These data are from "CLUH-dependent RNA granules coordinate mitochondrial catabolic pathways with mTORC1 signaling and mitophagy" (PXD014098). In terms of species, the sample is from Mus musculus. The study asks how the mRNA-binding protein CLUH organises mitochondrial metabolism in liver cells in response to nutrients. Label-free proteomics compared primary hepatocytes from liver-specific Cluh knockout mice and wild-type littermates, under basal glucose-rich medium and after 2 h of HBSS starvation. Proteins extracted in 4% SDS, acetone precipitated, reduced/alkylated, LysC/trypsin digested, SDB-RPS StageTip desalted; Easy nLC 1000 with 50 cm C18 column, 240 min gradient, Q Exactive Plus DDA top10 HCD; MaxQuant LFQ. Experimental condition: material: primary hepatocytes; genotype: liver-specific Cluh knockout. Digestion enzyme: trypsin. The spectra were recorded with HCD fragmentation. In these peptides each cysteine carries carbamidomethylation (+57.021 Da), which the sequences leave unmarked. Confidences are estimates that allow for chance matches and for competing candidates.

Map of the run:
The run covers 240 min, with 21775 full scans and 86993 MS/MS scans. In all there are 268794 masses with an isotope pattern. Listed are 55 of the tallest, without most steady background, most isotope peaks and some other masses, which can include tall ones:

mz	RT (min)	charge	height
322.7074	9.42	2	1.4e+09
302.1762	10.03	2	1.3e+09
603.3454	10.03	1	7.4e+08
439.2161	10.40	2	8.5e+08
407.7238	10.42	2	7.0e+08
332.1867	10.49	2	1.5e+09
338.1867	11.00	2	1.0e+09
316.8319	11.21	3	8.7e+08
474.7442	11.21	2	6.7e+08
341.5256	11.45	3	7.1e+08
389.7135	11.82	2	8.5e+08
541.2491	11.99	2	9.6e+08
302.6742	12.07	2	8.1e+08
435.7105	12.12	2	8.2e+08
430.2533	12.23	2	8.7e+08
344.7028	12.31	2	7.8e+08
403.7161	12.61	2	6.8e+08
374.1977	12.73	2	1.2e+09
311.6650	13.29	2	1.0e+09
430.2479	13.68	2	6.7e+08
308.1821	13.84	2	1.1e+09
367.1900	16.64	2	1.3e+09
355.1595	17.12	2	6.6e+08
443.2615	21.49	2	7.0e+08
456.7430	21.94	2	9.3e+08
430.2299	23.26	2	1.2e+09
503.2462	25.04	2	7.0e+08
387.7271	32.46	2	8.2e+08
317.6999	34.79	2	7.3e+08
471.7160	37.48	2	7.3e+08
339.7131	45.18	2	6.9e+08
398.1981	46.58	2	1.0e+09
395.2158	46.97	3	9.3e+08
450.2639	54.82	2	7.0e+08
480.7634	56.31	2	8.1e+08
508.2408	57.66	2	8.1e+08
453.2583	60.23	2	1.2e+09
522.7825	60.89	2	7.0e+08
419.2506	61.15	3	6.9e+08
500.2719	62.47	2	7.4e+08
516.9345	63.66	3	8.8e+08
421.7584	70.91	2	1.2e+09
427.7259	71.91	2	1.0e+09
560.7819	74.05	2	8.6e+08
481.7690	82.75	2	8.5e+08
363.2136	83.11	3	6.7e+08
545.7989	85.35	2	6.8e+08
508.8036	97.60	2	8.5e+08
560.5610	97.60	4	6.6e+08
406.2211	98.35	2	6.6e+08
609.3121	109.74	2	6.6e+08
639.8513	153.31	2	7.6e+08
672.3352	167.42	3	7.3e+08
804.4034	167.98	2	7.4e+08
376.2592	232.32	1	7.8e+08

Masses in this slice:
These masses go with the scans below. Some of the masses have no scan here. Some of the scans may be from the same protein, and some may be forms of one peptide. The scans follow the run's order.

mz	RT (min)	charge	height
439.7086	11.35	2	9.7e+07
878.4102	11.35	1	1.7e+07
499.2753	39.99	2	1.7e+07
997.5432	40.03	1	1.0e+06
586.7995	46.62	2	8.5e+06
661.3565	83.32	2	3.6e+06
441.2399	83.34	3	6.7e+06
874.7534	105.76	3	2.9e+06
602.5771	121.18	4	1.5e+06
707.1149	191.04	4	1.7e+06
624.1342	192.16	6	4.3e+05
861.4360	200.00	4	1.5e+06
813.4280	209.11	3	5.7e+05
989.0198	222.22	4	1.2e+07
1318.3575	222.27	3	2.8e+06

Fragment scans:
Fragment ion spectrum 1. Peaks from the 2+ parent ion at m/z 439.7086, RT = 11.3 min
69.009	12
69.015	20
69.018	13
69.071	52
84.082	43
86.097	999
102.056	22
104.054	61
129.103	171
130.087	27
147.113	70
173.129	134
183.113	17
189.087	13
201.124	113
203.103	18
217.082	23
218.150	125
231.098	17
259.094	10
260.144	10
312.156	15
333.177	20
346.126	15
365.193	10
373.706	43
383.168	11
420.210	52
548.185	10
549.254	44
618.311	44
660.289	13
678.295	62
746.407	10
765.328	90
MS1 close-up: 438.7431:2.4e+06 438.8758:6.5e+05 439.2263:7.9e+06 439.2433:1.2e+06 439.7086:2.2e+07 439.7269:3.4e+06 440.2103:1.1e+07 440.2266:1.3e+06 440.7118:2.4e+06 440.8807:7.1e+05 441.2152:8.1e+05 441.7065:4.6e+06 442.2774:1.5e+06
Peaks accounted for:
147.113 y1
218.150 y2
333.177 y3
420.210 y4
549.254 y5
678.295 y6
765.328 y7
383.168 y7(2+)
201.124 b2
129.103 y1-H2O
130.087 y1-NH3
660.289 y6-H2O
183.113 b2-H2O
312.156 b3-H2O
173.129 a2
189.087 int SE-CO
217.082 int SE
231.098 int EQ[Deamidated]-CO
259.094 int EQ[Deamidated]
346.126 int SEQ[Deamidated]
84.082 imm. K-NH3
86.097 imm. L/I
102.056 imm. E
Ranked matches:
1. ISEQ[Deamidated]SDAK (99%)
Source protein: ATP synthase F(1) complex subunit alpha, mitochondrial (Atp5f1a, Q03265)

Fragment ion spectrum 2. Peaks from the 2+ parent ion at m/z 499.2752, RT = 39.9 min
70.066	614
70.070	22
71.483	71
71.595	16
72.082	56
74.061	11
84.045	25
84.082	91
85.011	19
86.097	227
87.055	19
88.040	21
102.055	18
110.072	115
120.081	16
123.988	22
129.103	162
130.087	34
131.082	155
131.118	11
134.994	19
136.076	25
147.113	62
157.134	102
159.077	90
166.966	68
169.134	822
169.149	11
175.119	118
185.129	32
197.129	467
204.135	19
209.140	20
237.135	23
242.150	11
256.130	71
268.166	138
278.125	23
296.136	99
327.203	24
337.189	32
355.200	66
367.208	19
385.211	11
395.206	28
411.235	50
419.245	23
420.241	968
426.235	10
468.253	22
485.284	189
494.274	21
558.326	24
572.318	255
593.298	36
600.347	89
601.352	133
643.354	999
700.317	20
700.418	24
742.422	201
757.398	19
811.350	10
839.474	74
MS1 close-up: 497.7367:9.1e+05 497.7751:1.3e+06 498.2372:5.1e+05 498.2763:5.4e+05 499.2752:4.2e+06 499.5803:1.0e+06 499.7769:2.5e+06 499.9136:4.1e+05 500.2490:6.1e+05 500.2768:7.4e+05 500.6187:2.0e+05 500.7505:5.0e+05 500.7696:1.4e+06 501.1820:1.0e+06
Peaks accounted for:
175.119 y1
485.284 y4
572.318 y5
643.354 y6
742.422 y7
839.474 y8
420.241 y8(2+)
159.077 b2
256.130 b3
355.200 b4
426.235 b5
468.253 y4-NH3
411.235 y8-H2O(2+)
337.189 b4-H2O
131.082 a2
327.203 a4
169.134 int PV-CO
197.129 int PV
268.166 int APV
70.066 imm. P
72.082 imm. V
87.055 imm. N
Ranked matches:
1. SAPVASPNVR (99%)
Source protein: Pyruvate carboxylase, mitochondrial (Pc, Q05920)

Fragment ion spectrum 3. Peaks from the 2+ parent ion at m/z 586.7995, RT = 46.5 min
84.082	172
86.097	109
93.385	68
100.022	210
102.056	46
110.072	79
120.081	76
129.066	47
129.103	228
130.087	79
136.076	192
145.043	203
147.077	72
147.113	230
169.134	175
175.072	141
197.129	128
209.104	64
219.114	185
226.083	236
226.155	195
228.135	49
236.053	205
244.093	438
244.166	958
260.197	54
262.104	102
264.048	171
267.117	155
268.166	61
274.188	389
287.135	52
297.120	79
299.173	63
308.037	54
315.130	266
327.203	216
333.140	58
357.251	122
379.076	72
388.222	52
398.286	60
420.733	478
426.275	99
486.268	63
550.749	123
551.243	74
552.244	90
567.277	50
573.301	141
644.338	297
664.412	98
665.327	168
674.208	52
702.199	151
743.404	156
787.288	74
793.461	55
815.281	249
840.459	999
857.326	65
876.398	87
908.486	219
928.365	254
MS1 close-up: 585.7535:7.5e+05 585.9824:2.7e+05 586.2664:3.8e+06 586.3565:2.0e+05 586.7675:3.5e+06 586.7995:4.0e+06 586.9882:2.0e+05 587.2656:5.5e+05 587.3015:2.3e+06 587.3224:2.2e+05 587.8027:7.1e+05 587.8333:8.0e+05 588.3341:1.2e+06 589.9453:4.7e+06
Peaks accounted for:
274.188 y2
486.268 y4
573.301 y5
644.338 y6
743.404 y7
840.459 y8
420.733 y8(2+)
175.072 b2
262.104 b3
333.140 b4
244.093 b3-H2O
315.130 b4-H2O
147.077 a2
268.166 int APV
567.277 int PVASPN[Deamidated]
Ranked matches:
1. SSSAPVASPN[Deamidated]VR (99%)
Source protein: Pyruvate carboxylase, mitochondrial (Pc, Q05920)

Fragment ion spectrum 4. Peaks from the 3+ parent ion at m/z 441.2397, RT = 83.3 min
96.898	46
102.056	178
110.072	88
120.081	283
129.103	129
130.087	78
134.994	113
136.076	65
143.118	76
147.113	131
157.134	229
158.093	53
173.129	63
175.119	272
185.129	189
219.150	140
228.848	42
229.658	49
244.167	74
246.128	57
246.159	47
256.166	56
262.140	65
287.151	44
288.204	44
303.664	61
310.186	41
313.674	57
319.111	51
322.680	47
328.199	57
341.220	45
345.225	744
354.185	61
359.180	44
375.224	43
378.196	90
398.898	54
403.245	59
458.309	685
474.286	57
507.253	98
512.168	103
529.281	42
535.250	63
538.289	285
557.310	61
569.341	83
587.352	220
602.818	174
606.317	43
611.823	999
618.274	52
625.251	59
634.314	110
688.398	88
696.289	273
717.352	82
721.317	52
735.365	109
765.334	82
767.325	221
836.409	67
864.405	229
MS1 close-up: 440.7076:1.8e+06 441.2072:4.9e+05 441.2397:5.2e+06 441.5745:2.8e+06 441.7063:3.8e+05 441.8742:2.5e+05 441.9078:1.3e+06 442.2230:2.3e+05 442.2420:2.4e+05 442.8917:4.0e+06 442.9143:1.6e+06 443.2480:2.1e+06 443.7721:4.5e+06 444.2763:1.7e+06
Peaks accounted for:
175.119 y1
288.204 y2
345.225 y3
458.309 y4
229.658 y4(2+)
587.352 y5
688.398 y6
538.289 y9(2+)
611.823 y10(2+)
403.245 b3
474.286 b4
634.314 b5
735.365 b6
864.405 b7
158.093 y1-NH3
328.199 y3-NH3
569.341 y5-H2O
529.281 y9-H2O(2+)
602.818 y10-H2O(2+)
717.352 b6-H2O
359.180 b6-H2O(2+)
219.150 a2
606.317 a5
836.409 a7
102.056 imm. E
120.081 imm. F
Ranked matches:
1. VFRACTELGIR (99%)
Source protein: Pyruvate carboxylase, mitochondrial (Pc, Q05920)

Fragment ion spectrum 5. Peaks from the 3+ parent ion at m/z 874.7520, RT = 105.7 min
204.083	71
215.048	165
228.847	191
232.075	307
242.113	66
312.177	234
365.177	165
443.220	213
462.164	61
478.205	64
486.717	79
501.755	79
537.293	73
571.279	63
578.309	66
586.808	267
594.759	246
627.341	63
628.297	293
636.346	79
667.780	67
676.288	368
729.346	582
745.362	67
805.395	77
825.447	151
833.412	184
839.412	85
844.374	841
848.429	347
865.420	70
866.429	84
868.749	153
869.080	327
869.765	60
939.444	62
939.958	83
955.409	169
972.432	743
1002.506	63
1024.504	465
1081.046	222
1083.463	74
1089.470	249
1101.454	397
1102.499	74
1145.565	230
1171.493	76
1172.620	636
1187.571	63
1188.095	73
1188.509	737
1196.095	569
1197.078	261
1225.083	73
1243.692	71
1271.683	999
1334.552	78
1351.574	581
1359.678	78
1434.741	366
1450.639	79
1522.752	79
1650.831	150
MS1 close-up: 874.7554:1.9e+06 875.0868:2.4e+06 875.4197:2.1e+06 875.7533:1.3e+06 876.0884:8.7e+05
Peaks accounted for:
312.177 y2
443.220 y3
571.279 y4
628.297 y5
729.346 y6
365.177 y6(2+)
844.374 y7
972.432 y8
486.717 y8(2+)
1188.509 y10
594.759 y10(2+)
1351.574 y11
676.288 y11(2+)
1450.639 y12
939.444 y16(2+)
1024.504 y18(2+)
1081.046 y19(2+)
1145.565 y20(2+)
1196.095 y21(2+)
232.075 b2
462.164 b4
745.362 b7
1002.506 b9
501.755 b9(2+)
1172.620 b11
586.808 b11(2+)
1271.683 b12
636.346 b12(2+)
1434.741 b13
1650.831 b15
955.409 y8-NH3
478.205 y8-NH3(2+)
1083.463 y9-H2O
1171.493 y10-NH3
1334.552 y11-NH3
667.780 y11-NH3(2+)
1187.571 y21-NH3(2+)
627.341 b12-H2O(2+)
204.083 a2
1243.692 a12
868.749 precursor-H2O(3+)
869.080 precursor-NH3(3+)
Ranked matches:
1. ACTELGIRTVAVYSEQDTGQMHR (99%)
Source protein: Pyruvate carboxylase, mitochondrial (Pc, Q05920)

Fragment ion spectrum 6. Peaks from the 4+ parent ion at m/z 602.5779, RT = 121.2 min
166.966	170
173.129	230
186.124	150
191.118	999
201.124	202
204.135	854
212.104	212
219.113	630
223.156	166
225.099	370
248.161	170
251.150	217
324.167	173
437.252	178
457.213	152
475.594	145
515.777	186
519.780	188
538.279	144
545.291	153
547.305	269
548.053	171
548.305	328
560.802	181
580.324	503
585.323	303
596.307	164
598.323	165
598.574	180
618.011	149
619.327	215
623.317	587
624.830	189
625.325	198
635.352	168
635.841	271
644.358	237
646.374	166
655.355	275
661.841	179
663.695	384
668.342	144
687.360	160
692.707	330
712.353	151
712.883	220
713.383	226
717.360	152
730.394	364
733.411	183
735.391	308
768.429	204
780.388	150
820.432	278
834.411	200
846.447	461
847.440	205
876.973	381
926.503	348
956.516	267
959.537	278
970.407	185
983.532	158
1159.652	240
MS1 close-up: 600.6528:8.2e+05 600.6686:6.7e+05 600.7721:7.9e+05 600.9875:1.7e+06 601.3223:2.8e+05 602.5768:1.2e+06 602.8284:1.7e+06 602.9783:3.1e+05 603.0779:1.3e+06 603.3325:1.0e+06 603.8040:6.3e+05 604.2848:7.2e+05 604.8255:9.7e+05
Peaks accounted for:
204.135 y2
846.447 y8
959.537 y9
1159.652 y11
580.324 y11(2+)
644.358 y12(2+)
712.883 y13(2+)
475.594 y13(3+)
820.432 y15(2+)
876.973 y16(2+)
926.503 y17(2+)
618.011 y17(3+)
663.695 y18(3+)
692.707 y19(3+)
519.780 y19(4+)
730.394 y20(3+)
548.053 y20(4+)
219.113 b2
655.355 b6
768.429 b7
983.532 b9
560.802 b10(2+)
624.830 b11(2+)
668.342 b12(2+)
735.391 b20(3+)
186.124 y2-H2O
635.352 y12-H2O(2+)
635.841 y12-NH3(2+)
538.279 b5-H2O
191.118 a2
598.323 precursor-NH3(4+)
173.129 int LS-CO
201.124 int LS
225.099 int SH
324.167 int SHV
437.252 int LSHV
548.305 y20(4+)+i
598.574 precursor-NH3(4+)+i
713.383 y13(2+)+i
Ranked matches:
1. AFLSHVISQHQSLLGNIRSDGK (99%)
Source protein: ATP synthase F(1) complex subunit alpha, mitochondrial (Atp5f1a, Q03265)

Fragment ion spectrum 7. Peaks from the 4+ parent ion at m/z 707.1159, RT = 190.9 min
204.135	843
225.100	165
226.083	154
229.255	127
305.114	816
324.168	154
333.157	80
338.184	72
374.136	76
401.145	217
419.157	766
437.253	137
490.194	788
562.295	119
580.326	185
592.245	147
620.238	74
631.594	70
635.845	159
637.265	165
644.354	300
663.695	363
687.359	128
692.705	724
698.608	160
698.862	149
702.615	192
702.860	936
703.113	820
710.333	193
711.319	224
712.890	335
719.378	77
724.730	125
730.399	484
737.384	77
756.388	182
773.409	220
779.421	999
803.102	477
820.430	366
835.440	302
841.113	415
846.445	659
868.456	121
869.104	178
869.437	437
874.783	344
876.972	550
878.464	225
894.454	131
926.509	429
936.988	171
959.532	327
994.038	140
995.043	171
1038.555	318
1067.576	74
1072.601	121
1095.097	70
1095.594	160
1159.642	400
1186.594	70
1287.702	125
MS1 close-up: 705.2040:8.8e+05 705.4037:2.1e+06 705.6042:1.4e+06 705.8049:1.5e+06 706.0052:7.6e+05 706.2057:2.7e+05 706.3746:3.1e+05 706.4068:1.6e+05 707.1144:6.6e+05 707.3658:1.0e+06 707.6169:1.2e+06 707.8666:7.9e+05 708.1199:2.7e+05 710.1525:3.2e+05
Compared with scan 6, this peptide measures about 418.15 Da heavier. The peaks in common include scan 6's y12(2+), y13(2+), y15(2+), y16(2+), y17(2+), y18(3+), y19(3+) and y20(3+). Moved by the same mass, divided by the ion's charge: that scan's b2 to 637.265 (b5 here), b7 to 1186.594 (b10 here), b20(3+) to 874.783 (b23(3+) here).
Peaks accounted for:
204.135 y2
562.295 y5
846.445 y8
959.532 y9
1159.642 y11
580.326 y11(2+)
1287.702 y12
644.354 y12(2+)
712.890 y13(2+)
820.430 y15(2+)
876.972 y16(2+)
926.509 y17(2+)
995.043 y18(2+)
663.695 y18(3+)
1038.555 y19(2+)
692.705 y19(3+)
1095.097 y20(2+)
730.399 y20(3+)
779.421 y21(3+)
803.102 y22(3+)
841.113 y23(3+)
305.114 b2
419.157 b3
490.194 b4
637.265 b5
1186.594 b10
874.783 b23(3+)
635.845 y12-NH3(2+)
868.456 y16-NH3(2+)
401.145 b3-H2O
620.238 b5-NH3
702.615 precursor-H2O(4+)
702.860 precursor-NH3(4+)
225.100 int SH
324.168 int SHV
333.157 int NAF
338.184 int LSH
437.253 int LSHV
703.113 precursor-NH3(4+)+i
1095.594 y20(2+)+i
Ranked matches:
1. [Formyl]-FENAFLSHVISQHQSLLGNIRSDGK (75%)
Source protein: ATP synthase F(1) complex subunit alpha, mitochondrial (Atp5f1a, Q03265), if the peptide is right

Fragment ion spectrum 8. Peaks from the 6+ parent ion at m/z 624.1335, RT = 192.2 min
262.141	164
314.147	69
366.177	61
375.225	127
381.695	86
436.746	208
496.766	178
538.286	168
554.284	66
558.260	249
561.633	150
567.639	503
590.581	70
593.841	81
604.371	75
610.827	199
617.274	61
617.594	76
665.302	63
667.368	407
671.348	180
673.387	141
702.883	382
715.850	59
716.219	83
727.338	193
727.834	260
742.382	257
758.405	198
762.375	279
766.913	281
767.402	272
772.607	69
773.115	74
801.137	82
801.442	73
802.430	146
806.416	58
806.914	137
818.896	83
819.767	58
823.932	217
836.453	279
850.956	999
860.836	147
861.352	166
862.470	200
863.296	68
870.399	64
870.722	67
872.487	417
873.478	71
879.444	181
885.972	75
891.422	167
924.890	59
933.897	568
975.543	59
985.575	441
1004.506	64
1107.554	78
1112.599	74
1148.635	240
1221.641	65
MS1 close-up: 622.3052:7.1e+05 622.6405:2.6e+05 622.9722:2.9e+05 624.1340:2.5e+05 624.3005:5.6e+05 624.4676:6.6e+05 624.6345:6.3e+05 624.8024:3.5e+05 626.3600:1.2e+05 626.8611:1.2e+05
Peaks accounted for: no ion series assigned
Ranked matches: unassigned

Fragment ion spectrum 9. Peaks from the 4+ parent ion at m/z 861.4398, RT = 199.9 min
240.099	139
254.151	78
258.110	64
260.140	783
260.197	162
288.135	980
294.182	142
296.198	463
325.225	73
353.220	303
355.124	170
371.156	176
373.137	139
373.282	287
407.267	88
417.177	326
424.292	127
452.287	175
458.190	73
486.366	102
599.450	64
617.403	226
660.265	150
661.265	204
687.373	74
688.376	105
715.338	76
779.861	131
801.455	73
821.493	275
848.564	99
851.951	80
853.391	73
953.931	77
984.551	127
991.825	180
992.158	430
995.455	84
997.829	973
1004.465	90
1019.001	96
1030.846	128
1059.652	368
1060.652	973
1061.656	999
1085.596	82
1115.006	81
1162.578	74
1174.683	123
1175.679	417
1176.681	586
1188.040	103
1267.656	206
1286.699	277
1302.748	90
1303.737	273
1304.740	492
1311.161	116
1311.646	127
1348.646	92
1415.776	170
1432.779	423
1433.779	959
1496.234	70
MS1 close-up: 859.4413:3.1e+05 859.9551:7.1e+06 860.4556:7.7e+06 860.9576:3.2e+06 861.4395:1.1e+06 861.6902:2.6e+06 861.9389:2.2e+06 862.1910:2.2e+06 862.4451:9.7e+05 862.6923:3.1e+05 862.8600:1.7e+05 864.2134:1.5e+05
Peaks accounted for:
294.182 y2
407.267 y3
617.403 y5
821.493 y7
984.551 y8
1085.596 y9
1019.001 y17(2+)
1162.578 y20(2+)
1267.656 y22(2+)
1311.161 y23(2+)
1496.234 y27(2+)
997.829 y27(3+)
1030.846 y28(3+)
254.151 b3
353.220 b4
452.287 b5
1311.646 b25(2+)
325.225 a4
424.292 a5
296.198 int VPV
371.156 int PGTD
458.190 int PGTDS
Ranked matches:
1. GVPVVPGTDSPISSLHEAHEFSNTYGFPIIFK (90%)
Source protein: a variant or close relative of Pyruvate carboxylase, mitochondrial (Pc, Q05920)

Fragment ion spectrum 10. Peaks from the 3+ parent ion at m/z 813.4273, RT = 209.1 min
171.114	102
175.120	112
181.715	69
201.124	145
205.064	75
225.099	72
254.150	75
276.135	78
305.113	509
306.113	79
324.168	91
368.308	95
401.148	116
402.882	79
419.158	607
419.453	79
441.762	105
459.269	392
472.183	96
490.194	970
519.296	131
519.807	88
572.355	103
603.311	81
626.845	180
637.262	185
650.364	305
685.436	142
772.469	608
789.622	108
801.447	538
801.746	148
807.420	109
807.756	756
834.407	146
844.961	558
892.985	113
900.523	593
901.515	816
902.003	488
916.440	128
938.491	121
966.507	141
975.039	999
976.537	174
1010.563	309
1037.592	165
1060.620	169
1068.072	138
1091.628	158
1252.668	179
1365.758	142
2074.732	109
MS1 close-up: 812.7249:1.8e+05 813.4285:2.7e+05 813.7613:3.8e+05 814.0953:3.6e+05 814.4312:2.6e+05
Peaks accounted for:
175.120 y1
459.269 y4
572.355 y5
685.436 y6
772.469 y7
900.523 y8
1037.592 y9
519.296 y9(2+)
1252.668 y11
626.845 y11(2+)
1365.758 y12
801.447 y14(2+)
844.961 y15(2+)
901.515 y16(2+)
975.039 y17(2+)
1010.563 y18(2+)
305.113 b2
419.158 b3
490.194 b4
637.262 b5
441.762 y8-H2O(2+)
892.985 y16-NH3(2+)
401.148 b3-H2O
472.183 b4-H2O
807.420 precursor-H2O(3+)
807.756 precursor-NH3(3+)
171.114 int LG
201.124 int LS
225.099 int SH
324.168 int SHV
Ranked matches:
1. [Formyl]-FENAFLSHVISQHQSLLGNIR (85%)
Source protein: ATP synthase F(1) complex subunit alpha, mitochondrial (Atp5f1a, Q03265)

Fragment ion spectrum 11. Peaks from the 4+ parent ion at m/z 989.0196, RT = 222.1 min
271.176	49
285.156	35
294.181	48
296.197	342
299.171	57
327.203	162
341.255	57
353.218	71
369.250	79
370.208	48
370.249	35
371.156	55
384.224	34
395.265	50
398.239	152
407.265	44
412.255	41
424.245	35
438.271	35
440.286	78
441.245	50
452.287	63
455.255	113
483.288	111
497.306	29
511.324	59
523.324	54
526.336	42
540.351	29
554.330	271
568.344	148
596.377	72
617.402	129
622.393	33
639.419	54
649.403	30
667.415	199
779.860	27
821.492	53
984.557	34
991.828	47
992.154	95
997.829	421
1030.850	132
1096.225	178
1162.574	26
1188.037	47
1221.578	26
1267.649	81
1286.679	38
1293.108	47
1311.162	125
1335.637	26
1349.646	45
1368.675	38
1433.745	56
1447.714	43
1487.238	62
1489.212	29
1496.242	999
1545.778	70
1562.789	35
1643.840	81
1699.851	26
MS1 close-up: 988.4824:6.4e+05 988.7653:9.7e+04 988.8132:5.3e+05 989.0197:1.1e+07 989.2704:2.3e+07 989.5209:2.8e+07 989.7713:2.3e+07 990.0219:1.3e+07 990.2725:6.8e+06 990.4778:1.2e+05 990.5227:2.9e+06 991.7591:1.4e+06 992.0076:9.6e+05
Compared with scan 9, the neutral mass is about 510.32 Da heavier. The peaks in common include that scan's y7, y8, y20(2+), y22(2+), y23(2+), y27(2+), y27(3+) and y28(3+).
Peaks accounted for:
294.181 y2
407.265 y3
617.402 y5
821.492 y7
984.557 y8
1286.679 y11
1433.745 y12
1562.789 y13
1699.851 y14
1162.574 y20(2+)
1267.649 y22(2+)
1311.162 y23(2+)
1368.675 y24(2+)
1447.714 y26(2+)
1496.242 y27(2+)
997.829 y27(3+)
1545.778 y28(2+)
1030.850 y28(3+)
1643.840 y30(2+)
1096.225 y30(3+)
369.250 b4
440.286 b5
511.324 b6
568.344 b7
667.415 b8
1487.238 y27-H2O(2+)
649.403 b8-H2O
341.255 a4
540.351 a7
639.419 a8
296.197 int VPV
299.171 int AAGV
327.203 int AIAA
353.218 int GVPV
371.156 int PGTD
395.265 int VPVV
Ranked matches:
1. AIAIAAGVPVVPGTDSPISSLHEAHEFSNTYGFPIIFK (99%)
Source protein: a variant or close relative of Pyruvate carboxylase, mitochondrial (Pc, Q05920)

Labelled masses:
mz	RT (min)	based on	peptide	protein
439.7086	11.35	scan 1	ISEQ[Deamidated]SDAK	Atp5f1a
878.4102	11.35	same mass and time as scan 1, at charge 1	ISEQ[Deamidated]SDAK	Atp5f1a
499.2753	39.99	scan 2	SAPVASPNVR	Pc
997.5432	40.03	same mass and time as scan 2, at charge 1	SAPVASPNVR	Pc
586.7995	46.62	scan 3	SSSAPVASPN[Deamidated]VR	Pc
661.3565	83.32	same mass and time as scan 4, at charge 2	VFRACTELGIR	Pc
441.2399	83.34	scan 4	VFRACTELGIR	Pc
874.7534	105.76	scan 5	ACTELGIRTVAVYSEQDTGQMHR	Pc
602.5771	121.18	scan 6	AFLSHVISQHQSLLGNIRSDGK	Atp5f1a
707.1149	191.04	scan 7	[Formyl]-FENAFLSHVISQHQSLLGNIRSDGK (uncertain)	Atp5f1a, if the peptide is right
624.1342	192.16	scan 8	unknown	-
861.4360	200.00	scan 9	GVPVVPGTDSPISSLHEAHEFSNTYGFPIIFK	a variant or close relative of Pc
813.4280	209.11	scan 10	[Formyl]-FENAFLSHVISQHQSLLGNIR	Atp5f1a
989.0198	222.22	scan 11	AIAIAAGVPVVPGTDSPISSLHEAHEFSNTYGFPIIFK	a variant or close relative of Pc
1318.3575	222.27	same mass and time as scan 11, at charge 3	AIAIAAGVPVVPGTDSPISSLHEAHEFSNTYGFPIIFK	a variant or close relative of Pc

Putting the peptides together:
- Scans 1, 6 and 10: 3 peptides of ATP synthase F(1) complex subunit alpha, mitochondrial (Atp5f1a, Q03265). These scans cover residues 507-539 of its 553 residues. Scan 7 may belong here too.
- Scans 2, 3, 4, 5, 9 and 11: 6 peptides of Pyruvate carboxylase, mitochondrial (Pc, Q05920) or of its close relatives.